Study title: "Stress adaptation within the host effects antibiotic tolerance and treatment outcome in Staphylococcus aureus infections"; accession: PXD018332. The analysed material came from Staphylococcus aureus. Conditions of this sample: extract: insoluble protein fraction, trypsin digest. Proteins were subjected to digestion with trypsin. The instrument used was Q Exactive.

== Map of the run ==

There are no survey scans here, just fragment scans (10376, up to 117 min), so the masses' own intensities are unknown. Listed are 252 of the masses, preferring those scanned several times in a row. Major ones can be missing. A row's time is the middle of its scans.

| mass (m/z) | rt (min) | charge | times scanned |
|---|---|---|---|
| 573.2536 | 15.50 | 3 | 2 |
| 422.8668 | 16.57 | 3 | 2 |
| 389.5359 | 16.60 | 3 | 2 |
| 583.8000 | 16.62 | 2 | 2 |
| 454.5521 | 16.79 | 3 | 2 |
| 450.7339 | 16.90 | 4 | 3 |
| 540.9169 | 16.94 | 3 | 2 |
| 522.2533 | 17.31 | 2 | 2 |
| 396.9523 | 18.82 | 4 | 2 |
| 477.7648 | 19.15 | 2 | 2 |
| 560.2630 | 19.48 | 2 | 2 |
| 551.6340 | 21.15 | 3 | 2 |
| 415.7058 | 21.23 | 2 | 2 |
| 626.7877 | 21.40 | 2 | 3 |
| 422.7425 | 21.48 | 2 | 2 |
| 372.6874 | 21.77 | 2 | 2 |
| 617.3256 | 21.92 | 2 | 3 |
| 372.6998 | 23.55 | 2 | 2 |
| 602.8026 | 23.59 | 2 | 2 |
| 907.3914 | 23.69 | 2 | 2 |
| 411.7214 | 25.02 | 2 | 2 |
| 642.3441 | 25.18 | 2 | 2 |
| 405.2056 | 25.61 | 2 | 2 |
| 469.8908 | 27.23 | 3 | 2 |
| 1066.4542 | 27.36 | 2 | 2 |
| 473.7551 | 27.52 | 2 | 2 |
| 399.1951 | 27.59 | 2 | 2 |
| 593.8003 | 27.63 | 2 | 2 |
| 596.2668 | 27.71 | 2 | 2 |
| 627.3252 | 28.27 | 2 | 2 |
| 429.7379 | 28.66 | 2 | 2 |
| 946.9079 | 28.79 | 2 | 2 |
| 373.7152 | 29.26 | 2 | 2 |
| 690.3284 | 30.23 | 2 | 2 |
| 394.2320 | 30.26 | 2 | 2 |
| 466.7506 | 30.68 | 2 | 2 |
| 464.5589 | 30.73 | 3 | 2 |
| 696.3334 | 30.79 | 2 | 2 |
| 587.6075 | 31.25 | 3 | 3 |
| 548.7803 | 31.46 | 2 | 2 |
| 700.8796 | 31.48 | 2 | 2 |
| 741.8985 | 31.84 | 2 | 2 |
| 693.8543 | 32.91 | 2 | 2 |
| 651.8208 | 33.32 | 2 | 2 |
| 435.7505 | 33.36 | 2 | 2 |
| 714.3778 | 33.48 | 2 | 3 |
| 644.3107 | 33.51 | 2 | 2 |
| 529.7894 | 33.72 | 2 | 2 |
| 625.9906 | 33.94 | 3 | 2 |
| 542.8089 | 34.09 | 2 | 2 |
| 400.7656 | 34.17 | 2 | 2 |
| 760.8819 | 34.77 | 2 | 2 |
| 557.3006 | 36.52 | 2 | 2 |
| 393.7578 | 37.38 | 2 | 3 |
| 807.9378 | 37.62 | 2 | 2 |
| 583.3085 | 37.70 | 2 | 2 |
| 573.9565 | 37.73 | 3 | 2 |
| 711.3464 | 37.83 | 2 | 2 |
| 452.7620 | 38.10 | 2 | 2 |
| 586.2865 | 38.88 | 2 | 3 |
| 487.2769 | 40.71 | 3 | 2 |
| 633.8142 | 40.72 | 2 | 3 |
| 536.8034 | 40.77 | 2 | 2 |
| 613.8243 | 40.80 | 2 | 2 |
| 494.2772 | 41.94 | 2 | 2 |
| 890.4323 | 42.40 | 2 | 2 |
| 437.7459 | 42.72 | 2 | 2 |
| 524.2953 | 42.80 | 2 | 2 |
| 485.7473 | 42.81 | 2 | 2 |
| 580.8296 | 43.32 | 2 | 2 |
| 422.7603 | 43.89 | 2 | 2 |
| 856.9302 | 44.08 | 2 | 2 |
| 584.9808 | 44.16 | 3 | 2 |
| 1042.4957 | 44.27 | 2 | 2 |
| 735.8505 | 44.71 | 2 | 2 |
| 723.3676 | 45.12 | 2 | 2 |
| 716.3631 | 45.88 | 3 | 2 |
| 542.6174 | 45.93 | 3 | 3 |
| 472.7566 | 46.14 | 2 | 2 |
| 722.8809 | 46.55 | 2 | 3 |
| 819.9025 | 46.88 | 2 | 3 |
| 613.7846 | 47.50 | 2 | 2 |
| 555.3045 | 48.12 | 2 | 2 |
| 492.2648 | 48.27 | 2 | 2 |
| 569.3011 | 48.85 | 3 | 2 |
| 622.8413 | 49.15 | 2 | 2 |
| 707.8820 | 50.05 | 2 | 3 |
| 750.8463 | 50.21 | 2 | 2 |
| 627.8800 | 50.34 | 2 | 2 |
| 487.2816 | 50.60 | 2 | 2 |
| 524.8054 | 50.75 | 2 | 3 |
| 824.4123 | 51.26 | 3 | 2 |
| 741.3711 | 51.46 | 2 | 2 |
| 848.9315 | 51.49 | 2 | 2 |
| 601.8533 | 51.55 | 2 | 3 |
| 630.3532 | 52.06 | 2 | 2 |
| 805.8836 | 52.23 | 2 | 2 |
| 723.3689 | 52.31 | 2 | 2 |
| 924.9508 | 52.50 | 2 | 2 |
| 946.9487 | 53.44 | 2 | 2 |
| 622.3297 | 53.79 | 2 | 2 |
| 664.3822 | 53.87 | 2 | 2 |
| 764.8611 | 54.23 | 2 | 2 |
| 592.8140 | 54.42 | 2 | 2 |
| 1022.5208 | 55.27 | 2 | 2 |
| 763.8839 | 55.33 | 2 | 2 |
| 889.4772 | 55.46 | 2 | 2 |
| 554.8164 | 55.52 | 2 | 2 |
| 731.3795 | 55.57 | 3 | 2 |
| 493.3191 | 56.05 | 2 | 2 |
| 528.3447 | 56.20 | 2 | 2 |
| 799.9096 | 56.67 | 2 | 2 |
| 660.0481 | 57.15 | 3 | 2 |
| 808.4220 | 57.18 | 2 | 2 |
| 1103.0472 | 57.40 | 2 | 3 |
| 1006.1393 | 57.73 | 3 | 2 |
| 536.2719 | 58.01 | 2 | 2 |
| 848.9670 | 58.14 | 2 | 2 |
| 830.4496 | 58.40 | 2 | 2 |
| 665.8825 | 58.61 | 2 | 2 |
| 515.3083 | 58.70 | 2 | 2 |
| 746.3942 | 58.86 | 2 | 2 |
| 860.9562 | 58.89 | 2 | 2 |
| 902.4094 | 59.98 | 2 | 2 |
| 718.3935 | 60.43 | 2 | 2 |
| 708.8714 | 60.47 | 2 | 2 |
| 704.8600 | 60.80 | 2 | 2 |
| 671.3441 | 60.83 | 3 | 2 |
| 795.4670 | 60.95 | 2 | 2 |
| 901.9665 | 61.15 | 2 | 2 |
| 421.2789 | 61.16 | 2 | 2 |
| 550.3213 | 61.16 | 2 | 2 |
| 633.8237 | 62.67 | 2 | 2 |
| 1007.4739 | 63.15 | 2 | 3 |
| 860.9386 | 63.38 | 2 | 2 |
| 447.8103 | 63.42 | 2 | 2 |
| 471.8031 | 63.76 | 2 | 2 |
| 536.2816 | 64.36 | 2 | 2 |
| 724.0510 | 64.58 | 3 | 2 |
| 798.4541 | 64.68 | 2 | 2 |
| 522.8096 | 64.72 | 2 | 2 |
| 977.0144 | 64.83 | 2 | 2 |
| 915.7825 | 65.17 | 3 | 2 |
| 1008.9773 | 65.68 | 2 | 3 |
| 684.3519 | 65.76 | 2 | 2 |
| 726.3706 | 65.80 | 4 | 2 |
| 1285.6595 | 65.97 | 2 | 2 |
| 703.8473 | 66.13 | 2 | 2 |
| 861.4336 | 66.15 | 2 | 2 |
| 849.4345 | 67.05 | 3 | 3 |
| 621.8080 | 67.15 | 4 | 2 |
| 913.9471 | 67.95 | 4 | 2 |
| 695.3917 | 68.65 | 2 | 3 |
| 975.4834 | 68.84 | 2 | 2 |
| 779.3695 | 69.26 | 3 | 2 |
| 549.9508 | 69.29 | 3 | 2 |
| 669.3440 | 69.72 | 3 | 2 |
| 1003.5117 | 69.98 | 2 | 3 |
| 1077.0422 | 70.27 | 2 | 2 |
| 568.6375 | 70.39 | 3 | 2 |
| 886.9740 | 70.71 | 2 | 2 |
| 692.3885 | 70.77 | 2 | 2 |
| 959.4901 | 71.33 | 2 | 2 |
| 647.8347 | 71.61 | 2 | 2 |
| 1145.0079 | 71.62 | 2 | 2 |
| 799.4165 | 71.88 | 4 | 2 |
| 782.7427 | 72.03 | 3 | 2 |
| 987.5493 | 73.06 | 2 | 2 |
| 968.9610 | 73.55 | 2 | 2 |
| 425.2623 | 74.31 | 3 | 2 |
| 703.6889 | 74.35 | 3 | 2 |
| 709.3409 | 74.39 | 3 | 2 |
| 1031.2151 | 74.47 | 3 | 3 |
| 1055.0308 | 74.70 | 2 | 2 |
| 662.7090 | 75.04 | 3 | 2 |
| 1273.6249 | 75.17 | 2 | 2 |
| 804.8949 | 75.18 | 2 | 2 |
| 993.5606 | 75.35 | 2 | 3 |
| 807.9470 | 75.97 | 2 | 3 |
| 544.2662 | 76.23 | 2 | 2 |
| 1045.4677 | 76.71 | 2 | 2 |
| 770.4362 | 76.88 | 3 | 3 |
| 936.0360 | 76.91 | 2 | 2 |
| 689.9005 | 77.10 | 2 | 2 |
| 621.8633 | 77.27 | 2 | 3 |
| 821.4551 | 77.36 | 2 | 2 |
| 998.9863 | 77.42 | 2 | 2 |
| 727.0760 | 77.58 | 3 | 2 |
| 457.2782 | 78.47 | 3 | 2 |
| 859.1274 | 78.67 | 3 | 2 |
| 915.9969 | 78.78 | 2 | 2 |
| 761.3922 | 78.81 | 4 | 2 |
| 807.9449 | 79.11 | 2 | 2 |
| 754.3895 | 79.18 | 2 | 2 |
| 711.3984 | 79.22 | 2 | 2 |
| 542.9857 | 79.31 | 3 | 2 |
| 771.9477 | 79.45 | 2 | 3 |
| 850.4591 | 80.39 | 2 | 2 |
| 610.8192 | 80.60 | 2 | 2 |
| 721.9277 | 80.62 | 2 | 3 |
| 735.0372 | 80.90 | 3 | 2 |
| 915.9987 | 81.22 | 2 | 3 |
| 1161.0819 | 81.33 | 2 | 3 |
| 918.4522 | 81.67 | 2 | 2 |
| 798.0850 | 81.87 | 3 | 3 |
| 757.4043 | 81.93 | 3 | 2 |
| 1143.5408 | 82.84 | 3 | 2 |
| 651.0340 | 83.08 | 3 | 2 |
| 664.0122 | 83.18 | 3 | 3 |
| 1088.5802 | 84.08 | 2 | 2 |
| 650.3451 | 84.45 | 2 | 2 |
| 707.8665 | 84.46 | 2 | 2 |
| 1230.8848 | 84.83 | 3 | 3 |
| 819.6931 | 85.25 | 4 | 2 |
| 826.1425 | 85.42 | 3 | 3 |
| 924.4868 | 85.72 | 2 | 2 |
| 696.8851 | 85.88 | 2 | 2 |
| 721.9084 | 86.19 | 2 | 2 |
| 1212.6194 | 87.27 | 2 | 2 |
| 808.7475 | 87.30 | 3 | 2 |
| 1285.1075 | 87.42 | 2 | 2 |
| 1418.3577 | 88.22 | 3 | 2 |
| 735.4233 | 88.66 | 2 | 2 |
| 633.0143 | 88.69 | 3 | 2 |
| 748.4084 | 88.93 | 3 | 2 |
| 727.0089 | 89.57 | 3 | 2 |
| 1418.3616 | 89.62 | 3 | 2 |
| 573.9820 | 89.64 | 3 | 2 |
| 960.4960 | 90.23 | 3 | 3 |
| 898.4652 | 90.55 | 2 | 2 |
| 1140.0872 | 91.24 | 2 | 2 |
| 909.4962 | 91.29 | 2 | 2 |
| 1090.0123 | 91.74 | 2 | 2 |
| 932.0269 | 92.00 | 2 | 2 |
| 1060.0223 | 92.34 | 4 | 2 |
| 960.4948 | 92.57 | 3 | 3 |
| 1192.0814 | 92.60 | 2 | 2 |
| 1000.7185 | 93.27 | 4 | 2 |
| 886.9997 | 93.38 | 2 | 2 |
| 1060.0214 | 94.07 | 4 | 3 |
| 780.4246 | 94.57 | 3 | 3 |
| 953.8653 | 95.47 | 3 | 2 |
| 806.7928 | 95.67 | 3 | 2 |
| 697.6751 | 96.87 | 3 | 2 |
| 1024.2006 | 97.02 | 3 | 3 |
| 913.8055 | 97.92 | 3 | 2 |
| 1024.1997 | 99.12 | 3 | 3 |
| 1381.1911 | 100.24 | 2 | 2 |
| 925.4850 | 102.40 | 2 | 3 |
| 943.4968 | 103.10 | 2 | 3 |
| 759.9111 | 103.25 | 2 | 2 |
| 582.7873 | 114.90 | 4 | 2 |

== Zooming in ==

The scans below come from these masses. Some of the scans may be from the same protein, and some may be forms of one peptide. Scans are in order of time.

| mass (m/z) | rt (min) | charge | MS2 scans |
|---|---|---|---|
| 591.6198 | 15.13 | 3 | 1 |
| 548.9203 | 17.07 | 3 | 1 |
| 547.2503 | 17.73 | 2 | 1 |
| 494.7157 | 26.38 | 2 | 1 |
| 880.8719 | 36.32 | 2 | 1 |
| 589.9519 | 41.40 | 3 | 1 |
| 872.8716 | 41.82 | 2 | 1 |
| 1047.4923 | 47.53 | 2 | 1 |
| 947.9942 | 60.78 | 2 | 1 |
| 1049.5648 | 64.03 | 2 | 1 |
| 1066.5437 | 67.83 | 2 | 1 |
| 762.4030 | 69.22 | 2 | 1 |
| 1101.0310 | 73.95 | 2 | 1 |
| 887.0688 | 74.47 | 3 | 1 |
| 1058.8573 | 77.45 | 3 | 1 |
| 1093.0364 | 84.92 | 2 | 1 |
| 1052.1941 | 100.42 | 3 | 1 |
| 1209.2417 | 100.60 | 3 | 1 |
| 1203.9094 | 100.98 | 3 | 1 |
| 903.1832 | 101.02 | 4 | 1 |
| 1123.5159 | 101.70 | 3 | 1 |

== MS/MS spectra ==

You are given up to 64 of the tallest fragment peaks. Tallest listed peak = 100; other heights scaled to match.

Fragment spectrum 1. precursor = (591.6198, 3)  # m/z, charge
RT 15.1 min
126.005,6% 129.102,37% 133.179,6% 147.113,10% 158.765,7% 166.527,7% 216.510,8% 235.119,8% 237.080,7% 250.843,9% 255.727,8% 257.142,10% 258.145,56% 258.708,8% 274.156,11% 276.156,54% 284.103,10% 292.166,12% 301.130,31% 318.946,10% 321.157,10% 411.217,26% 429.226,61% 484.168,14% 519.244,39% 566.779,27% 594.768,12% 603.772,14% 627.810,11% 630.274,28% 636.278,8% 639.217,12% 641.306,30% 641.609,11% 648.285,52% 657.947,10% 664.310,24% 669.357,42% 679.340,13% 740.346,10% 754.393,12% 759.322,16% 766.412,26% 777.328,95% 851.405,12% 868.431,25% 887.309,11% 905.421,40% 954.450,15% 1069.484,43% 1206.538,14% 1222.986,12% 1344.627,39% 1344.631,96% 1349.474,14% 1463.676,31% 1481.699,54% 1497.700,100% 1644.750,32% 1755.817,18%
Interpreted peaks:
147.113,y1+
276.156,y2+
519.244,y5+
648.285,y6+
777.328,y7+
905.421,y8+
566.779,y10++
1344.627,y12+
1481.699,y13+
1644.750,y14+
292.166,b2+
429.226,b3+
641.306,b5+
321.157,b5++
754.393,b6+
868.431,b7+
627.810,b10++
1497.700,b13+
129.102,y1-H2O+
258.145,y2-H2O+
630.274,y6-H2O+
759.322,y7-H2O+
664.310,y12-NH3++
1463.676,y13-H2O+
274.156,b2-H2O+
411.217,b3-H2O+
851.405,b7-NH3+
740.346,b13-H2O++
235.119,internal-HP
301.130,internal-YH
Best hit: KYHPDINKEEGADEK
Estimated confidence: near certain, 99%
Other candidates: none in contention
Source protein: Chaperone protein DnaJ (dnaJ, P45555)

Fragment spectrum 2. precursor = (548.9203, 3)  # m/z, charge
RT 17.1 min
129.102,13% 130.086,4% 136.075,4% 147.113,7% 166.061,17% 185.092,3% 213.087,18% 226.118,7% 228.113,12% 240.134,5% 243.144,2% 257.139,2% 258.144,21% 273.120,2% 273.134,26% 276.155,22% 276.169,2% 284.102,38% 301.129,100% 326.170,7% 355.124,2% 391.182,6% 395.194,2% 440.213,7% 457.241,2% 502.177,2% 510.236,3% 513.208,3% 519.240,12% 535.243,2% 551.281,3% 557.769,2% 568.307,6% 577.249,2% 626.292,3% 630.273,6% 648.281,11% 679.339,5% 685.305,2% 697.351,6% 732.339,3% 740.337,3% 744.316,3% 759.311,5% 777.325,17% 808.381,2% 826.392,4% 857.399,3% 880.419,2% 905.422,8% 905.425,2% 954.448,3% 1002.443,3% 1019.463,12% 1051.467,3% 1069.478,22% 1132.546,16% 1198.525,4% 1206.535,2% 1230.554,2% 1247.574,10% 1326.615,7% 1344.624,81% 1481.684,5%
Compared with scan 1, this peptide measures about 128.10 Da lighter. Shared peaks include scan 1's y1+, y2+, y5+, y6+, y7+, y8+, y12+ and y13+. Shifted by that mass: that scan's b3+ to 301.129 (b2+ here), b5+ to 513.208 (b4+ here), b6+ to 626.292 (b5+ here), b7+ to 740.337 (b6+ here).
Interpreted peaks:
147.113,y1+
276.155,y2+
391.182,y3+
519.240,y5+
648.281,y6+
777.325,y7+
905.422,y8+
1019.463,y9+
510.236,y9++
1132.546,y10+
1247.574,y11+
1344.624,y12+
1481.684,y13+
301.129,b2+
513.208,b4+
626.292,b5+
740.337,b6+
685.305,b12++
129.102,y1-H2O+
130.086,y1-NH3+
258.144,y2-H2O+
630.273,y6-H2O+
759.311,y7-H2O+
1002.443,y9-NH3+
557.769,y10-H2O++
1230.554,y11-NH3+
1326.615,y12-H2O+
732.339,y13-H2O++
273.134,a2+
185.092,internal-PD-CO
213.087,internal-PD
243.144,internal-NK
326.170,internal-PDI
440.213,internal-PDIN
568.307,internal-PDINK
697.351,internal-PDINKE
136.075,imm Y
Best hit: YHPDINKEEGADEK
Estimated confidence: near certain, 99%
Other candidates: none in contention
Source protein: Chaperone protein DnaJ (dnaJ, P45555)

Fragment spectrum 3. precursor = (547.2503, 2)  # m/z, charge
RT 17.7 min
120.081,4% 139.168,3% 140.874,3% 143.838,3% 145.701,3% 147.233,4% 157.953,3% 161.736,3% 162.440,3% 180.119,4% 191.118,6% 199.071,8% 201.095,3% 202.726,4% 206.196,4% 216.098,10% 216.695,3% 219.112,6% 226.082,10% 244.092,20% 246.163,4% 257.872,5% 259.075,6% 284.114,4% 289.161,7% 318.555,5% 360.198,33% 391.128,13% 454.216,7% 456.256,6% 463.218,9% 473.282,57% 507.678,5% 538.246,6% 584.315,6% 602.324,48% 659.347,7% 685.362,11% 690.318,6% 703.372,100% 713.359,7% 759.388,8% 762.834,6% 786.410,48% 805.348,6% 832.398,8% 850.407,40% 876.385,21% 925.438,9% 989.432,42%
Interpreted peaks:
289.161,y2+
360.198,y3+
473.282,y4+
602.324,y5+
703.372,y6+
850.407,y7+
244.092,b2+
391.128,b3+
456.256,y4-NH3+
584.315,y5-H2O+
685.362,y6-H2O+
786.410,y7-CH4SO+
832.398,y7-H2O+
226.082,b2-H2O+
216.098,a2+
538.246,prec-H2O++
Best hit: NEM(+15.99)TELANR
Estimated confidence: near certain, 99%
Other candidates: none in contention
Source protein: Phosphoenolpyruvate-protein phosphotransferase (ptsI, P51183)

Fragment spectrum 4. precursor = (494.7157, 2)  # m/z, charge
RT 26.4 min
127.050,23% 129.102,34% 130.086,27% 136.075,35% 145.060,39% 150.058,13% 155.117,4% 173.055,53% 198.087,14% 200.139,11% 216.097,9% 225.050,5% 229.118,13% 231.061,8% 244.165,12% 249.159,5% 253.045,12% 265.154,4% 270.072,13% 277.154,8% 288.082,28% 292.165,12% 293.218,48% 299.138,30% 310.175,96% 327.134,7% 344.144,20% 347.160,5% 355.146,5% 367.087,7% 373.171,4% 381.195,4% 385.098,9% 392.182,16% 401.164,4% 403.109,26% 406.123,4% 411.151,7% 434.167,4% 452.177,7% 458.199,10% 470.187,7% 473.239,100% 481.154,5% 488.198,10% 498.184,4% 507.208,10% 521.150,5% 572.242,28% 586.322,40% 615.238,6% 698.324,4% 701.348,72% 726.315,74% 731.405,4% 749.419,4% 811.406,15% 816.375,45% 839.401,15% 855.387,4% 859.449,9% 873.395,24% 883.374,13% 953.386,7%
Interpreted peaks:
310.175,y2+
473.239,y3+
586.322,y4+
701.348,y5+
816.375,y6+
873.395,y7+
173.055,b2+
288.082,b3+
403.109,b4+
129.102,y1-H2O+
130.086,y1-NH3+
292.165,y2-H2O+
855.387,y7-H2O+
270.072,b3-H2O+
385.098,b4-H2O+
498.184,b5-H2O+
145.060,a2+
229.118,internal-DI
231.061,internal-DD
249.159,internal-IY-CO
277.154,internal-IY
299.138,internal-YY-CO
327.134,internal-YY
344.144,internal-DDI
392.182,internal-DIY
401.164,internal-GDDI
507.208,internal-DDIY
136.075,imm Y
Best hit: DGDDIYYK
Estimated confidence: near certain, 99%
Other candidates: none in contention
Source protein: Chaperone protein DnaJ (dnaJ, P45555)

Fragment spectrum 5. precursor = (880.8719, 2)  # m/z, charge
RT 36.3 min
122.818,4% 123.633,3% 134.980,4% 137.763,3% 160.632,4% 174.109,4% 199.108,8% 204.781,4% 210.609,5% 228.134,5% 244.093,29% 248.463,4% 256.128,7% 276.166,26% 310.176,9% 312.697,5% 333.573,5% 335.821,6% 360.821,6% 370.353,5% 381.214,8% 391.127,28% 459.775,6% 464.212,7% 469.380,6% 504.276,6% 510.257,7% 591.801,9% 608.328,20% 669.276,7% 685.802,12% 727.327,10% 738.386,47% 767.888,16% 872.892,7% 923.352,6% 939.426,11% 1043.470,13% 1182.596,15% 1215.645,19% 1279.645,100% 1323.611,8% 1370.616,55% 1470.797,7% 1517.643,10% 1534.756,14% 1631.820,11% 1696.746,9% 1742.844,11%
Interpreted peaks:
310.176,y2+
381.214,y3+
510.257,y4+
1043.470,y8+
1370.616,y11+
685.802,y11++
1517.643,y12+
244.093,b2+
391.127,b3+
Best hit: DQM(+15.99)PTEEEQFEAYK
Estimated confidence: very likely, 90%
Other candidates: none in contention
Source protein: Phosphoenolpyruvate-protein phosphotransferase (ptsI, P51183)

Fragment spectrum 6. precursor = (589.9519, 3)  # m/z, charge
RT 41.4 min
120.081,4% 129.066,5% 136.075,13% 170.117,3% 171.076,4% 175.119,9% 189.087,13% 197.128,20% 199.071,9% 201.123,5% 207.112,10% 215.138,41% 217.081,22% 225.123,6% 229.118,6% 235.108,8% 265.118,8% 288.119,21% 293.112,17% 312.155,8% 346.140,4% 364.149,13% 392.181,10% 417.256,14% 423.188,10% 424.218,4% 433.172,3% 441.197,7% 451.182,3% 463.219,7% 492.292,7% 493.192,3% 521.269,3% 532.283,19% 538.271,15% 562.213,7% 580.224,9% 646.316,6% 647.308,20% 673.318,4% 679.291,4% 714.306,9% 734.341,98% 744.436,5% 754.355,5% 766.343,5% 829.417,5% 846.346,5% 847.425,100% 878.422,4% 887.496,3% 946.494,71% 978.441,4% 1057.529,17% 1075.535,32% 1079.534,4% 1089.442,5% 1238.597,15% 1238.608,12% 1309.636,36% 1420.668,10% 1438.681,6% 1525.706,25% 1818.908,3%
Interpreted peaks:
175.119,y1+
417.256,y3+
532.283,y4+
647.308,y5+
734.341,y6+
847.425,y7+
424.218,y7++
946.494,y8+
1075.535,y9+
538.271,y9++
1238.597,y10+
1309.636,y11+
1438.681,y12+
1525.706,y13+
829.417,y7-H2O+
1057.529,y9-H2O+
646.316,y11-H2O++
1420.668,y12-H2O+
754.355,y13-H2O++
225.123,b2-H2O+
312.155,b3-H2O+
441.197,b4-H2O+
215.138,a2+
189.087,internal-SE-CO
199.071,internal-SE-H2O
201.123,internal-IS
207.112,internal-AY-CO
217.081,internal-SE
229.118,internal-EV
235.108,internal-AY
265.118,internal-YE-CO
288.119,internal-SEA
293.112,internal-YE
346.140,internal-EAY-H2O
364.149,internal-EAY
392.181,internal-YEV
451.182,internal-SEAY
463.219,internal-AYEV
493.192,internal-EAYE
136.075,imm Y
Best hit: EISEAYEVLSDDNKR
Estimated confidence: near certain, 99%
Other candidates: none in contention
Source protein: Chaperone protein DnaJ (dnaJ, P45555)

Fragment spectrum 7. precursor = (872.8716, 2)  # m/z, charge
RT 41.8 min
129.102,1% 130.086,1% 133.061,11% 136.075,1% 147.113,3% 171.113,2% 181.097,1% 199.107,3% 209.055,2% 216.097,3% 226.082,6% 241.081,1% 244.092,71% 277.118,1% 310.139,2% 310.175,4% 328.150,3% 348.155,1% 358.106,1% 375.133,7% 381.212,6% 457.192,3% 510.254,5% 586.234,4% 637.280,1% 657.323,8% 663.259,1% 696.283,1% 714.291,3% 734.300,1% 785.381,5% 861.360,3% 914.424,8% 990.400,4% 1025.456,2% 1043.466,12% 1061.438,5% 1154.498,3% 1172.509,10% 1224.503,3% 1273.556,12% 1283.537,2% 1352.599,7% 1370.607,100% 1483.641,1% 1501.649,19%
Compared with scan 5, this peptide measures about 16.00 Da lighter. Shared peaks include scan 5's b2+, y2+, y3+, y4+, y8+ and y11+. Moved by the same mass: that scan's b3+ to 375.133, y12+ to 1501.649.
Interpreted peaks:
147.113,y1+
310.175,y2+
381.212,y3+
510.254,y4+
657.323,y5+
785.381,y6+
914.424,y7+
1043.466,y8+
1172.509,y9+
1273.556,y10+
637.280,y10++
1370.607,y11+
1501.649,y12+
244.092,b2+
375.133,b3+
129.102,y1-H2O+
130.086,y1-NH3+
1025.456,y8-H2O+
1154.498,y9-H2O+
1352.599,y11-H2O+
1483.641,y12-H2O+
226.082,b2-H2O+
358.106,b3-NH3+
216.097,a2+
171.113,internal-PT-CO
181.097,internal-PT-H2O
199.107,internal-PT
277.118,internal-FE
310.139,internal-PTE-H2O
328.150,internal-PTE
348.155,internal-FEA
457.192,internal-PTEE
586.234,internal-PTEEE
714.291,internal-PTEEEQ
136.075,imm Y
Best hit: DQMPTEEEQFEAYK
Estimated confidence: near certain, 99%
Other candidates: none in contention
Source protein: Phosphoenolpyruvate-protein phosphotransferase (ptsI, P51183)

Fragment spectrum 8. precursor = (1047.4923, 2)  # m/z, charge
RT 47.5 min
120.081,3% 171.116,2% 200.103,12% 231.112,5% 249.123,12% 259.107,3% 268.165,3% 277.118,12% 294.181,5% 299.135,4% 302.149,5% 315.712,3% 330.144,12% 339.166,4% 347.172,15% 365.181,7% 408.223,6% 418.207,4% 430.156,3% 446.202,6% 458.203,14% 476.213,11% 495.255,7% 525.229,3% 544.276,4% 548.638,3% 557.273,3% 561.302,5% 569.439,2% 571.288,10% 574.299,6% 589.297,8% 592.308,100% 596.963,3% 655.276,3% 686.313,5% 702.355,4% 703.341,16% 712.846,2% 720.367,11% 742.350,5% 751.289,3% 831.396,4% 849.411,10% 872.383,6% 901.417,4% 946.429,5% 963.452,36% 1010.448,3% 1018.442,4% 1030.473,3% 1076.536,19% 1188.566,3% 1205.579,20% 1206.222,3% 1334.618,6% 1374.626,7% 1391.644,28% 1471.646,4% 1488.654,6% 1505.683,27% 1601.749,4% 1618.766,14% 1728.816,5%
Interpreted peaks:
294.181,y2+
408.223,y3+
495.255,y4+
592.308,y5+
720.367,y6+
849.411,y7+
963.452,y8+
1076.536,y9+
1205.579,y10+
1334.618,y11+
1391.644,y12+
1505.683,y13+
1618.766,y14+
277.118,b2+
476.213,b4+
589.297,b5+
703.341,b6+
1018.442,b9+
1374.626,b12+
574.299,y5-H2O+
702.355,y6-H2O+
831.396,y7-H2O+
946.429,y8-NH3+
1488.654,y13-NH3+
1601.749,y14-NH3+
1728.816,y15-H2O+
259.107,b2-H2O+
330.144,b3-H2O+
458.203,b4-H2O+
571.288,b5-H2O+
686.313,b6-NH3+
742.350,b7-H2O+
872.383,b8-NH3+
249.123,a2+
561.302,a5+
200.103,internal-AQ
299.135,internal-PSN
347.172,internal-FAQ
430.156,internal-NGEE
446.202,internal-PSNF
120.081,imm F
Best hit: EFAQLNGEEINEQPSNFK
Estimated confidence: near certain, 99%
Other candidates: none in contention
Source protein: Chaperone protein DnaJ (dnaJ, P45555)

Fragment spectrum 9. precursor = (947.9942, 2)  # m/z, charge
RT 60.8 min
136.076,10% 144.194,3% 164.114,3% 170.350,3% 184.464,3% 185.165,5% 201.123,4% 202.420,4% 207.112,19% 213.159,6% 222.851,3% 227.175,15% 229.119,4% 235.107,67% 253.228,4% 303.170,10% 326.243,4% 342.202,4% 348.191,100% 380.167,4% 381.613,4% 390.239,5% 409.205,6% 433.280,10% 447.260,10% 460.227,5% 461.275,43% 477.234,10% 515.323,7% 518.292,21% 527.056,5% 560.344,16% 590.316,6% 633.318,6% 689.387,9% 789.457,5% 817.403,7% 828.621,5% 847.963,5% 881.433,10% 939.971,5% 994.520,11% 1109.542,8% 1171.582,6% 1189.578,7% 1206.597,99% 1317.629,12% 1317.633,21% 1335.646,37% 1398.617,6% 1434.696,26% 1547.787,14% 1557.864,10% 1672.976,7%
Interpreted peaks:
518.292,y4+
633.318,y5+
881.433,y7+
994.520,y8+
1109.542,y9+
1206.597,y10+
1335.646,y11+
1434.696,y12+
1547.787,y13+
235.107,b2+
348.191,b3+
461.275,b4+
560.344,b5+
689.387,b6+
1189.578,y10-NH3+
1317.633,y11-H2O+
207.112,a2+
433.280,a4+
185.165,internal-LV-CO
201.123,internal-VE-CO
213.159,internal-LV
227.175,internal-LL
229.119,internal-VE
326.243,internal-LLV
342.202,internal-LVE
390.239,internal-YLL
477.234,internal-DLTF
136.076,imm Y
Best hit: AYLLVEPDLTFDKNEK
Estimated confidence: near certain, 99%
Other candidates: none in contention
Source protein: Phosphoenolpyruvate-protein phosphotransferase (ptsI, P51183)

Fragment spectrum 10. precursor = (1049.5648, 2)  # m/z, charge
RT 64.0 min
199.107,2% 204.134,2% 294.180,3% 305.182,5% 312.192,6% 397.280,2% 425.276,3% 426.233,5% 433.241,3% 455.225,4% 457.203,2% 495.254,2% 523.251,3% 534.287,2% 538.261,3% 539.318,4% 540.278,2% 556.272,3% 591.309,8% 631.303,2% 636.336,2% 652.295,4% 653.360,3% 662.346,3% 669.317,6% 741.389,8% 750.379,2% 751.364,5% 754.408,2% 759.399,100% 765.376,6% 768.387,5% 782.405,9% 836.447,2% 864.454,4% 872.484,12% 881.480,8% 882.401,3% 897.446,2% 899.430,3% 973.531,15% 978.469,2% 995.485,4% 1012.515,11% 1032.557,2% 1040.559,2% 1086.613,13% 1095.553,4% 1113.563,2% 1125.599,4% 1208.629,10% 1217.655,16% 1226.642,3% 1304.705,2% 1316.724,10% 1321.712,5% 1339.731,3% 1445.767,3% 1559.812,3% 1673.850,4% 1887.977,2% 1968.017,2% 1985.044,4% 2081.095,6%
Interpreted peaks:
204.134,y2+
305.182,y3+
433.241,y4+
534.287,y5+
591.309,y6+
662.346,y7+
759.399,y8+
872.484,y9+
973.531,y10+
1086.613,y11+
1217.655,y12+
1316.724,y13+
1445.767,y14+
1559.812,y15+
1673.850,y16+
1887.977,y18+
1985.044,y19+
312.192,b3+
425.276,b4+
539.318,b5+
653.360,b6+
782.405,b7+
881.480,b8+
1012.515,b9+
1125.599,b10+
1226.642,b11+
1339.731,b12+
741.389,y8-H2O+
1968.017,y19-NH3+
294.180,b3-H2O+
636.336,b6-NH3+
765.376,b7-NH3+
864.454,b8-NH3+
995.485,b9-NH3+
1208.629,b11-H2O+
1321.712,b12-H2O+
397.280,a4+
754.408,a7+
1040.559,prec-H2O++
199.107,internal-PT
426.233,internal-PTLN
455.225,internal-PAGTQ
457.203,internal-NNEV
540.278,internal-PTLNN
556.272,internal-PAGTQT
669.317,internal-PTLNNE
Best hit: IPTLNNEVMLTIPAGTQTGK
Estimated confidence: near certain, 99%
Other candidates: none in contention
Source protein: Chaperone protein DnaJ (dnaJ, P45555)

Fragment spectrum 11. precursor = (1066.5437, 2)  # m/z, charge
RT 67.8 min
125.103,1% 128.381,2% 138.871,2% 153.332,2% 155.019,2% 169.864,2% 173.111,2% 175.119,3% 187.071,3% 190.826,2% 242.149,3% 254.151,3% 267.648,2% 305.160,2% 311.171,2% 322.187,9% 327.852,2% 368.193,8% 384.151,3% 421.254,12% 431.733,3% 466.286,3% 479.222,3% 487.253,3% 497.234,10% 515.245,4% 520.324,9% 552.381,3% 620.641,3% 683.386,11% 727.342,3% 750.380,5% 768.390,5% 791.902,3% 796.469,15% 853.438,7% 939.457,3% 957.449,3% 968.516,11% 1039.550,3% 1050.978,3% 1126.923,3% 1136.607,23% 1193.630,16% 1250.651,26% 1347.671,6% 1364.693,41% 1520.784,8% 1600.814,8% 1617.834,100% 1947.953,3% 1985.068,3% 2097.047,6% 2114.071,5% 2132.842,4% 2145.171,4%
Interpreted peaks:
175.119,y1+
322.187,y2+
421.254,y3+
520.324,y4+
683.386,y5+
796.469,y6+
968.516,y8+
1039.550,y9+
1136.607,y10+
1193.630,y11+
1250.651,y12+
1364.693,y13+
1520.784,y15+
1617.834,y16+
1947.953,y20+
242.149,b3+
515.245,b6+
768.390,b9+
939.457,b11+
305.160,y2-NH3+
1347.671,y13-NH3+
1600.814,y16-NH3+
497.234,b6-H2O+
750.380,b9-H2O+
487.253,a6+
187.071,internal-GE
254.151,internal-PGV
368.193,internal-PGVN
Best hit: LAGEGSPGVNGGPAGDLYVVFR
Estimated confidence: near certain, 99%
Other candidates: none in contention
Source protein: Chaperone protein DnaJ (dnaJ, P45555)

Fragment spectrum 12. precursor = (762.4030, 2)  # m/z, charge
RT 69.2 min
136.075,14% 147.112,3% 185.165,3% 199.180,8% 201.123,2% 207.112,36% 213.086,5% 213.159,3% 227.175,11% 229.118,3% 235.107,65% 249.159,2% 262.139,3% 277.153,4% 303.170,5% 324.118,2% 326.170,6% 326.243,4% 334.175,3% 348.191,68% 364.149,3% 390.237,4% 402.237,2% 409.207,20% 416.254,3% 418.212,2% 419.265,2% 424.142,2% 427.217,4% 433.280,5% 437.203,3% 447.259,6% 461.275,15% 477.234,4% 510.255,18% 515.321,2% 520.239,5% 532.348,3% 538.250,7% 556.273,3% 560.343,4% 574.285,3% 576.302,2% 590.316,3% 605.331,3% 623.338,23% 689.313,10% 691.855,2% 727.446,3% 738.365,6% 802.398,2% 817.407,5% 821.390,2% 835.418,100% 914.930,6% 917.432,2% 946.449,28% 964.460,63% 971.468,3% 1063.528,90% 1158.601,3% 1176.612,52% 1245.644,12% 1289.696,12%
Relative to scan 9, the neutral mass is about 371.18 Da lighter. Shared peaks include scan 9's b2+, b3+, b4+ and b5+. Shifted by that mass: scan 9's y4+ to 147.112 (y1+ here), y5+ to 262.139 (y2+ here), y7+ to 510.255 (y4+ here), y8+ to 623.338 (y5+ here), y9+ to 738.365 (y6+ here).
Interpreted peaks:
147.112,y1+
262.139,y2+
409.207,y3+
510.255,y4+
623.338,y5+
738.365,y6+
835.418,y7+
418.212,y7++
964.460,y8+
1063.528,y9+
1176.612,y10+
1289.696,y11+
235.107,b2+
348.191,b3+
461.275,b4+
560.343,b5+
605.331,y5-H2O+
817.407,y7-H2O+
946.449,y8-H2O+
1158.601,y10-H2O+
207.112,a2+
433.280,a4+
532.348,a5+
185.165,internal-LV-CO
199.180,internal-LL-CO
201.123,internal-VE-CO
213.086,internal-PD
213.159,internal-LV
227.175,internal-LL
229.118,internal-VE
249.159,internal-YL-CO
277.153,internal-YL
326.170,internal-VEP
326.243,internal-LLV
364.149,internal-TFD
390.237,internal-YLL
427.217,internal-PDLT
477.234,internal-DLTF
574.285,internal-PDLTF
689.313,internal-PDLTFD
136.075,imm Y
Best hit: AYLLVEPDLTFDK
Estimated confidence: near certain, 99%
Other candidates: none in contention
Source protein: Phosphoenolpyruvate-protein phosphotransferase (ptsI, P51183)

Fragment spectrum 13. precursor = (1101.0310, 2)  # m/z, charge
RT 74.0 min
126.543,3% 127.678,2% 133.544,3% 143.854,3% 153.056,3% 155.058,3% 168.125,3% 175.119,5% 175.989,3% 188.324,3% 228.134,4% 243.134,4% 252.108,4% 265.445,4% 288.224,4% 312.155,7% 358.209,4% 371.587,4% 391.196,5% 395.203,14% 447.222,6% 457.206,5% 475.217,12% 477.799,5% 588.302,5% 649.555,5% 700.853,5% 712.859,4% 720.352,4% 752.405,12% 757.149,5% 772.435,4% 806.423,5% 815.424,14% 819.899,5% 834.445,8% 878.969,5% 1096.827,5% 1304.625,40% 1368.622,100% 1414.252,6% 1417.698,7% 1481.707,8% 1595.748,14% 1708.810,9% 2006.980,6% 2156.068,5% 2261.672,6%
Interpreted peaks:
175.119,y1+
395.203,y3+
752.405,y6+
1368.622,y11+
1481.707,y12+
1595.748,y13+
243.134,b2+
720.352,b6+
1304.625,y11-CH4SO+
312.155,b3-H2O+
475.217,b4-H2O+
588.302,b5-H2O+
815.424,b7-H2O+
228.134,internal-LN
358.209,internal-PFL
391.196,internal-YLN
Best hit: ELSYLNLPEEM(+15.99)NPFLGYR
Estimated confidence: very likely, 90%
Other candidates: none in contention
Source protein: Phosphoenolpyruvate-protein phosphotransferase (ptsI, P51183)

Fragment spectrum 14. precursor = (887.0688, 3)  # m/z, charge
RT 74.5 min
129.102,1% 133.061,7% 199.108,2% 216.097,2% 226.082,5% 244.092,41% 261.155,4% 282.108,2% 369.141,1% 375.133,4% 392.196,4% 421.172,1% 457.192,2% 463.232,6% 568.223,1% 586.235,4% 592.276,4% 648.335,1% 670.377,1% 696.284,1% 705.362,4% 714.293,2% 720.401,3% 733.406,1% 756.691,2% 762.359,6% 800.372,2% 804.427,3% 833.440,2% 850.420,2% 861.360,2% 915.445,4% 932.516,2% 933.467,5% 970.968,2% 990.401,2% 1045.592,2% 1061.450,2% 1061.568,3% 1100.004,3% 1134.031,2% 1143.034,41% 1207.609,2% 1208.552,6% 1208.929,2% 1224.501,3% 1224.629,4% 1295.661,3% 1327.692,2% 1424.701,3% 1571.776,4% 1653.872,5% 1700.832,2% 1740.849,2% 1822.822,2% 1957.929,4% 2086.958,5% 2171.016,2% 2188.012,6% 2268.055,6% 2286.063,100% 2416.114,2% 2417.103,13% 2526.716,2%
Compared with scan 7, this peptide measures about 914.46 Da heavier. Recurring here: scan 7's b2+ and b3+. Moved by the same mass: that scan's y1+ to 1061.568 (y10+ here), y2+ to 1224.629 (y11+ here), y3+ to 1295.661 (y12+ here), y4+ to 1424.701 (y13+ here), y5+ to 1571.776 (y14+ here).
Interpreted peaks:
261.155,y3+
392.196,y4+
463.232,y5+
592.276,y6+
705.362,y7+
804.427,y8+
933.467,y9+
1061.568,y10+
1224.629,y11+
1295.661,y12+
648.335,y12++
1424.701,y13+
1571.776,y14+
850.420,y15++
1957.929,y17+
2086.958,y18+
2188.012,y19+
1143.034,y20++
762.359,y20+++
2416.114,y21+
1208.552,y21++
244.092,b2+
375.133,b3+
129.102,y1-H2O+
1207.609,y11-NH3+
1134.031,y20-H2O++
226.082,b2-H2O+
216.097,a2+
199.108,internal-PT
457.192,internal-PTEE
586.235,internal-PTEEE
714.293,internal-PTEEEQ
Best hit: DQMPTEEEQFEAYKEVLEAMGGK
Estimated confidence: near certain, 99%
Other candidates: none in contention
Source protein: Phosphoenolpyruvate-protein phosphotransferase (ptsI, P51183)

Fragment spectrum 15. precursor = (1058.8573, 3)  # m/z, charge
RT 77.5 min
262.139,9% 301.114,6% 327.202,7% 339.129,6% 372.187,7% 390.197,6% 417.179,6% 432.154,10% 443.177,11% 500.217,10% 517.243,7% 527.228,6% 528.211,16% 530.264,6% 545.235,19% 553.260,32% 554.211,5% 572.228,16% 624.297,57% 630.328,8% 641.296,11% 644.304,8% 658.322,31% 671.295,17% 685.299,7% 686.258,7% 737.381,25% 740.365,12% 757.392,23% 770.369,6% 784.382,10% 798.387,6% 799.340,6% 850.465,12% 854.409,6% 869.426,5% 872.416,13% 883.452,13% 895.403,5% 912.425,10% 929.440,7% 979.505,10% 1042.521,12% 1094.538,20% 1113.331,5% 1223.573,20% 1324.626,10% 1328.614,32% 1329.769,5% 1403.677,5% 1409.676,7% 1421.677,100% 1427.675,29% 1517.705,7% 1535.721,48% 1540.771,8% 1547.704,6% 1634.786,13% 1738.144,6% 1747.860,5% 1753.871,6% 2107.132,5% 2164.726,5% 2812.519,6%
Interpreted peaks:
262.139,y2+
390.197,y3+
553.260,y4+
624.297,y5+
737.381,y6+
850.465,y7+
979.505,y8+
1094.538,y9+
1223.573,y10+
1324.626,y11+
1421.677,y12+
1535.721,y13+
1634.786,y14+
1747.860,y15+
301.114,b3+
432.154,b4+
545.235,b5+
658.322,b6+
757.392,b7+
872.416,b8+
929.440,b9+
1042.521,b10+
1328.614,b13+
1427.675,b14+
1540.771,b15+
1753.871,b17+
372.187,y3-H2O+
1403.677,y12-H2O+
1517.705,y13-H2O+
527.228,b5-H2O+
528.211,b5-NH3+
641.296,b6-NH3+
740.365,b7-NH3+
854.409,b8-H2O+
1409.676,b14-H2O+
517.243,a5+
630.328,a6+
327.202,internal-IVN
417.179,internal-GDMI
443.177,internal-PTED
685.299,internal-PTEDEL
Best hit: QGDMIIVDGLNGDVIVNPTEDELIAYQDK
Estimated confidence: near certain, 99%
Other candidates: none in contention
Source protein: Phosphoenolpyruvate-protein phosphotransferase (ptsI, P51183)

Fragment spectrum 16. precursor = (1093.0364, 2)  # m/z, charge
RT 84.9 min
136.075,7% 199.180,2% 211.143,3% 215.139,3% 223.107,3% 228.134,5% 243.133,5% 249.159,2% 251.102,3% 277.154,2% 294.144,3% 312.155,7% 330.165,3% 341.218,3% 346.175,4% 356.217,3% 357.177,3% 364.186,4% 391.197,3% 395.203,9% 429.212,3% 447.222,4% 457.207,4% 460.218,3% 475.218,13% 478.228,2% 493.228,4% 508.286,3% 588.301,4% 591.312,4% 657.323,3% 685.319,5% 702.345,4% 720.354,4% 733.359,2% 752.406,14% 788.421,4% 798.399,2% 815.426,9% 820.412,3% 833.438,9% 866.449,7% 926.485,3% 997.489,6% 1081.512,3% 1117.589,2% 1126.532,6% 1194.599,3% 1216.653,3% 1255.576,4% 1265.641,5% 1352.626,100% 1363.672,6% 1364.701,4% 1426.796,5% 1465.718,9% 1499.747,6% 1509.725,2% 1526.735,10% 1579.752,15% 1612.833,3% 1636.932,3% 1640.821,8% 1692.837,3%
Relative to scan 13, this peptide measures about 15.99 Da lighter. Shared peaks include that scan's b2+, b6+, y3+ and y6+. Moved by the same mass: that scan's y11+ to 1352.626, y12+ to 1465.718, y13+ to 1579.752.
Interpreted peaks:
395.203,y3+
508.286,y4+
752.406,y6+
866.449,y7+
997.489,y8+
1126.532,y9+
1255.576,y10+
1352.626,y11+
1465.718,y12+
733.359,y12++
1579.752,y13+
1692.837,y14+
243.133,b2+
330.165,b3+
493.228,b4+
720.354,b6+
833.438,b7+
312.155,b3-H2O+
475.218,b4-H2O+
588.301,b5-H2O+
702.345,b6-H2O+
815.426,b7-H2O+
215.139,a2+
211.143,internal-LP
223.107,internal-SY-CO
228.134,internal-LN
249.159,internal-YL-CO
251.102,internal-SY
277.154,internal-YL
341.218,internal-LNL
346.175,internal-LSY-H2O
364.186,internal-LSY
391.197,internal-YLN
478.228,internal-SYLN
136.075,imm Y
Best hit: ELSYLNLPEEMNPFLGYR
Estimated confidence: near certain, 99%
Other candidates: none in contention
Source protein: Phosphoenolpyruvate-protein phosphotransferase (ptsI, P51183)
Another precursor seems to contribute: IIELTNHYGAHNYLPLPIVISEAEGVWVK [z=3] - b3+ 356.217, y10+ 1117.589, y11+ 1216.653, b12+ 1363.672, y13+ 1426.796, b13+ 1526.735, y15+ 1636.932

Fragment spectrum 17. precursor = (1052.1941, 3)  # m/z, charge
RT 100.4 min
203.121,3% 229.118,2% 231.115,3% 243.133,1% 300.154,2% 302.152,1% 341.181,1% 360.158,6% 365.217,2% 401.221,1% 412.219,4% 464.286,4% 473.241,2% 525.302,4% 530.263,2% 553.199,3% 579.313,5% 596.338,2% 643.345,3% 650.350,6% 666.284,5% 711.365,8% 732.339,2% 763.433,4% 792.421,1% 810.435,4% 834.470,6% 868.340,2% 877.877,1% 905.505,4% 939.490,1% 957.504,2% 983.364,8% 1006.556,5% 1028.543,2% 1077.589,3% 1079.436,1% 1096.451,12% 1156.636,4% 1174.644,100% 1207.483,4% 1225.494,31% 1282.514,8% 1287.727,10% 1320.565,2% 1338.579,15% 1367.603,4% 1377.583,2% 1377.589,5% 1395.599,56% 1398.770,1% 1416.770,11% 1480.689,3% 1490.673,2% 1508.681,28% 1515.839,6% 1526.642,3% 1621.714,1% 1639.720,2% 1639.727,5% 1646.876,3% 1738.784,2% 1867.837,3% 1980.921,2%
Interpreted peaks:
365.217,y3+
464.286,y4+
579.313,y5+
650.350,y6+
763.433,y7+
834.470,y8+
905.505,y9+
1006.556,y10+
1077.589,y11+
1174.644,y12+
1287.727,y13+
1416.770,y14+
1515.839,y15+
1646.876,y16+
553.199,b5+
666.284,b6+
868.340,b8+
983.364,b9+
1096.451,b10+
1225.494,b11+
1338.579,b12+
1395.599,b13+
1508.681,b14+
1639.727,b15+
1738.784,b16+
1867.837,b17+
1980.921,b18+
1156.636,y12-H2O+
1398.770,y14-H2O+
1207.483,b11-H2O+
1320.565,b12-H2O+
1377.589,b13-H2O+
1490.673,b14-H2O+
1621.714,b15-H2O+
1367.603,a13+
1480.689,a14+
203.121,internal-MV-CO
229.118,internal-DI
231.115,internal-MV
243.133,internal-IE
300.154,internal-ELG
302.152,internal-GIM
341.181,internal-PATA
360.158,internal-MVE
401.221,internal-GIMV
412.219,internal-PATAA
473.241,internal-IMVE
525.302,internal-PATAAL
Best hit: NEGHDISDDIELGIMVEIPATAALADVFAK
Estimated confidence: near certain, 99%
Other candidates: none in contention
Source protein: Phosphoenolpyruvate-protein phosphotransferase (ptsI, P51183)

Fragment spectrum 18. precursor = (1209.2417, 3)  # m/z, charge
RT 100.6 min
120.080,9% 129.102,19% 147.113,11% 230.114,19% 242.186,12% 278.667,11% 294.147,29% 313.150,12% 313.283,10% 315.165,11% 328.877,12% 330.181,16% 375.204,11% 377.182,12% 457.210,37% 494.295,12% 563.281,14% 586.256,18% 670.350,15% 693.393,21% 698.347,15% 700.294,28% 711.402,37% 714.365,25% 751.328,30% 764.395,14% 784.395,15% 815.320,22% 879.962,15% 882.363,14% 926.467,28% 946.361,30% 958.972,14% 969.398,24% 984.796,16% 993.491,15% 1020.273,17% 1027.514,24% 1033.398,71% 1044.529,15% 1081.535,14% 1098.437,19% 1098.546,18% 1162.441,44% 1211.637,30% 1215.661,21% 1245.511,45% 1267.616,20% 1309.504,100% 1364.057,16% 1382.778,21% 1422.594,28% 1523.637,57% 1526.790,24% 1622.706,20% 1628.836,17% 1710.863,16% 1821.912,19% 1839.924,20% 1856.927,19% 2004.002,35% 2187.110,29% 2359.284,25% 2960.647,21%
Interpreted peaks:
147.113,y1+
294.147,y2+
457.210,y3+
586.256,y4+
700.294,y5+
815.320,y6+
946.361,y7+
1033.398,y8+
1162.441,y9+
1309.504,y10+
1422.594,y11+
1523.637,y12+
1622.706,y13+
242.186,b2+
670.350,b6+
784.395,b7+
926.467,b9+
1027.514,b10+
1098.546,b11+
1211.637,b12+
714.365,b14++
1526.790,b15+
1856.927,b18+
2004.002,b19+
129.102,y1-H2O+
751.328,y6-CH4SO+
882.363,y7-CH4SO+
969.398,y8-CH4SO+
1098.437,y9-CH4SO+
1245.511,y10-CH4SO+
1081.535,b11-NH3+
1710.863,b17-H2O+
1839.924,b18-NH3+
993.491,b19-H2O++
2187.110,b21-NH3+
230.114,internal-TQ
315.165,internal-AATA
375.204,internal-QFV
377.182,internal-TQF
120.080,imm F
Best hit: IKNENANAATALTDVTTQFVTIFESMDNEYM(+15.99)K
Estimated confidence: near certain, 99%
Other candidates: none in contention
Source protein: Phosphoenolpyruvate-protein phosphotransferase (ptsI, P51183)

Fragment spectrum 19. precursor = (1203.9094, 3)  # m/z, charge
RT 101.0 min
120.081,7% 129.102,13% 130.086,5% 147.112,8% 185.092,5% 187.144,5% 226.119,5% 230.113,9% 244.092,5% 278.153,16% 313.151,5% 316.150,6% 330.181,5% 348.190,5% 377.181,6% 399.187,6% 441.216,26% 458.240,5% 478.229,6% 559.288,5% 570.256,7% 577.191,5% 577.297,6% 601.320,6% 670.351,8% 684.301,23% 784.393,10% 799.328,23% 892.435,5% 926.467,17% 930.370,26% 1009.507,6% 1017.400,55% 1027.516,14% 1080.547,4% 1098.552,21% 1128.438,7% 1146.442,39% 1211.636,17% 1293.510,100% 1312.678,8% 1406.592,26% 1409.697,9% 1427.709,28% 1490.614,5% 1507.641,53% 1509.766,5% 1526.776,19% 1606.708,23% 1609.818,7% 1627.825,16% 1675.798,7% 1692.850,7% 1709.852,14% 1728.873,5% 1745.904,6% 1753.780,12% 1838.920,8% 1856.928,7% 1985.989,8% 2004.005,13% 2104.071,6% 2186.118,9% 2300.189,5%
Against scan 18, the neutral mass is about 16.00 Da lighter. The peaks in common include scan 18's b9+, b10+, b11+, b12+, b15+, b18+, b19+ and y1+. Shifted by that mass: that scan's y2+ to 278.153, y3+ to 441.216, y4+ to 570.256, y5+ to 684.301, y6+ to 799.328.
Interpreted peaks:
147.112,y1+
278.153,y2+
441.216,y3+
570.256,y4+
684.301,y5+
799.328,y6+
930.370,y7+
1017.400,y8+
1146.442,y9+
1293.510,y10+
1406.592,y11+
1507.641,y12+
1606.708,y13+
1753.780,y14+
670.351,b6+
784.393,b7+
926.467,b9+
1027.516,b10+
1098.552,b11+
1211.636,b12+
1312.678,b13+
1427.709,b14+
1526.776,b15+
1627.825,b16+
1728.873,b17+
1856.928,b18+
2004.005,b19+
129.102,y1-H2O+
130.086,y1-NH3+
1128.438,y9-H2O+
1490.614,y12-NH3+
1009.507,b10-H2O+
1080.547,b11-H2O+
1409.697,b14-H2O+
1609.818,b16-H2O+
1838.920,b18-H2O+
1985.989,b19-H2O+
2186.118,b21-H2O+
2300.189,b22-NH3+
230.113,internal-TQ
244.092,internal-NE
316.150,internal-TDV
330.181,internal-FVT-H2O
348.190,internal-FVT
377.181,internal-TQF
478.229,internal-TTQF
120.081,imm F
Best hit: IKNENANAATALTDVTTQFVTIFESMDNEYMK
Estimated confidence: near certain, 98%
Other candidates: none in contention
Source protein: Phosphoenolpyruvate-protein phosphotransferase (ptsI, P51183)

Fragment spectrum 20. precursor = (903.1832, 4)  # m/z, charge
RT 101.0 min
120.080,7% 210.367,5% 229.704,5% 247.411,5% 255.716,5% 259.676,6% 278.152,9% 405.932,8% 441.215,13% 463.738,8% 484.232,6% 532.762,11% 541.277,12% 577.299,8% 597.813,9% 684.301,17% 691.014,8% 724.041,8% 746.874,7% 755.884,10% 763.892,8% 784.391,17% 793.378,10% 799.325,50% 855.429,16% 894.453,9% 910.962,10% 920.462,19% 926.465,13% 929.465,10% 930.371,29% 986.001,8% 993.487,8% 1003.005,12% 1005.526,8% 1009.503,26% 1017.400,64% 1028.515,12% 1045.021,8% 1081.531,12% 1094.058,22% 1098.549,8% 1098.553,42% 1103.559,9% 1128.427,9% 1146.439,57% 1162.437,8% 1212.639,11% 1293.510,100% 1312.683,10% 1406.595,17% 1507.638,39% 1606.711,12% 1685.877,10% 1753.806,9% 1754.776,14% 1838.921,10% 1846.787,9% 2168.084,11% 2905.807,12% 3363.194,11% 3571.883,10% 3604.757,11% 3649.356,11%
The same neutral mass as scan 19, at another charge and at about the same time. The peaks in common include scan 19's y6+, y7+, y8+, y9+, y10+, y11+, y12+ and y13+.
Interpreted peaks:
278.152,y2+
441.215,y3+
684.301,y5+
799.325,y6+
930.371,y7+
1017.400,y8+
1146.439,y9+
1293.510,y10+
1406.595,y11+
1507.638,y12+
1606.711,y13+
784.391,b7+
855.429,b8+
926.465,b9+
463.738,b9++
1098.553,b11+
1312.683,b13+
763.892,b15++
1128.427,y9-H2O+
1009.503,b10-H2O+
1081.531,b11-NH3+
597.813,b12-NH3++
1838.921,b18-H2O+
920.462,b18-NH3++
993.487,b19-H2O++
1094.058,b21-NH3++
120.080,imm F
Best hit: IKNENANAATALTDVTTQFVTIFESMDNEYMK
Estimated confidence: near certain, 99%
Other candidates: none in contention
Source protein: Phosphoenolpyruvate-protein phosphotransferase (ptsI, P51183)

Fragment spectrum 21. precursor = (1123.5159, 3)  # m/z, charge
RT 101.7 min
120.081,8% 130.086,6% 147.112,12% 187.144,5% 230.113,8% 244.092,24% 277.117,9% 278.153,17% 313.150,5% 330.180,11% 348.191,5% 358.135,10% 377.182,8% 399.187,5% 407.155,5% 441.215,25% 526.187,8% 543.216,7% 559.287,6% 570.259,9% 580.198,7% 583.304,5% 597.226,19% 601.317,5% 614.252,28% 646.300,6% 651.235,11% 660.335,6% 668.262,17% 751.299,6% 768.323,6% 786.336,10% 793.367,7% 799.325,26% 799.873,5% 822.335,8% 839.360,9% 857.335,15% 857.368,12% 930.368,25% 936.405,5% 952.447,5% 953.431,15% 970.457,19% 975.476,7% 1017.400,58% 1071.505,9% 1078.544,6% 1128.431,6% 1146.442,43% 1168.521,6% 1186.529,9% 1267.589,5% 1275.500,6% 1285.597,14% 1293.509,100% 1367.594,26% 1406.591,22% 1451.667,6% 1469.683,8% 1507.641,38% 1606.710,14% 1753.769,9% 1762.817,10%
Relative to scan 20, this peptide measures about 241.18 Da lighter. Shared peaks include scan 20's y6+, y7+, y8+, y9+, y10+, y11+, y12+ and y13+. Moved by the same mass: that scan's b7+ to 543.216 (b5+ here), b8+ to 614.252 (b6+ here), b11+ to 857.368 (b9+ here), b13+ to 1071.505 (b11+ here).
Interpreted peaks:
147.112,y1+
278.153,y2+
441.215,y3+
570.259,y4+
799.325,y6+
930.368,y7+
1017.400,y8+
1146.442,y9+
1293.509,y10+
1406.591,y11+
1507.641,y12+
1606.710,y13+
1753.769,y14+
244.092,b2+
358.135,b3+
543.216,b5+
614.252,b6+
786.336,b8+
857.368,b9+
970.457,b10+
1071.505,b11+
1186.529,b12+
1285.597,b13+
1762.817,b17+
130.086,y1-NH3+
277.117,y4-NH3++
1128.431,y9-H2O+
1275.500,y10-H2O+
526.187,b5-NH3+
597.226,b6-NH3+
668.262,b7-NH3+
768.323,b8-H2O+
839.360,b9-H2O+
952.447,b10-H2O+
953.431,b10-NH3+
1168.521,b12-H2O+
1267.589,b13-H2O+
1469.683,b15-H2O+
230.113,internal-TQ
330.180,internal-FVT-H2O
348.191,internal-FVT
377.182,internal-TQF
407.155,internal-NEY
120.081,imm F
Best hit: NENANAATALTDVTTQFVTIFESMDNEYMK
Estimated confidence: near certain, 99%
Other candidates: none in contention
Source protein: Phosphoenolpyruvate-protein phosphotransferase (ptsI, P51183)

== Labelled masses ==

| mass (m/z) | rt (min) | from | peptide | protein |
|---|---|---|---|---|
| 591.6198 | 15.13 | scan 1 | KYHPDINKEEGADEK | dnaJ |
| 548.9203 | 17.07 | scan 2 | YHPDINKEEGADEK | dnaJ |
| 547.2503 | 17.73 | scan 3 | NEM(+15.99)TELANR | ptsI |
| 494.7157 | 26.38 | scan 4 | DGDDIYYK | dnaJ |
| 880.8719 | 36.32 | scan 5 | DQM(+15.99)PTEEEQFEAYK | ptsI |
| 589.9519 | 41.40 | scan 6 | EISEAYEVLSDDNKR | dnaJ |
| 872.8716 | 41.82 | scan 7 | DQMPTEEEQFEAYK | ptsI |
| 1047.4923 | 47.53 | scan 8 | EFAQLNGEEINEQPSNFK | dnaJ |
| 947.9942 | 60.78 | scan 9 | AYLLVEPDLTFDKNEK | ptsI |
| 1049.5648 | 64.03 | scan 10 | IPTLNNEVMLTIPAGTQTGK | dnaJ |
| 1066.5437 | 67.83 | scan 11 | LAGEGSPGVNGGPAGDLYVVFR | dnaJ |
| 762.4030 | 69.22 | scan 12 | AYLLVEPDLTFDK | ptsI |
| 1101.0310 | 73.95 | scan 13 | ELSYLNLPEEM(+15.99)NPFLGYR | ptsI |
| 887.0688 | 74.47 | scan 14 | DQMPTEEEQFEAYKEVLEAMGGK | ptsI |
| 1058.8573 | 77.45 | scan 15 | QGDMIIVDGLNGDVIVNPTEDELIAYQDK | ptsI |
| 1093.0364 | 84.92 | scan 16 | ELSYLNLPEEMNPFLGYR | ptsI |
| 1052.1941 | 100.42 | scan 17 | NEGHDISDDIELGIMVEIPATAALADVFAK | ptsI |
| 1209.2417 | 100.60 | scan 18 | IKNENANAATALTDVTTQFVTIFESMDNEYM(+15.99)K | ptsI |
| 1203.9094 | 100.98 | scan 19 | IKNENANAATALTDVTTQFVTIFESMDNEYMK | ptsI |
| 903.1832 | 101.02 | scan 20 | IKNENANAATALTDVTTQFVTIFESMDNEYMK | ptsI |
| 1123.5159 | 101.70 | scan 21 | NENANAATALTDVTTQFVTIFESMDNEYMK | ptsI |

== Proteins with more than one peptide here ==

- Scans 1, 2, 4, 6, 8, 10 and 11: 7 peptides of Chaperone protein DnaJ (dnaJ, P45555). These scans cover residues 31-45, 48-62, 237-258, 268-275, 291-310 and 352-369 of its 379 residues.
- Scans 3, 5, 7, 9, 12, 13, 14, 15, 16, 17, 18, 19, 20 and 21: 10 peptides of Phosphoenolpyruvate-protein phosphotransferase (ptsI, P51183). These scans cover residues 19-34, 95-126, 216-244, 307-329, 343-360, 417-446 and 545-553 of its 572 residues.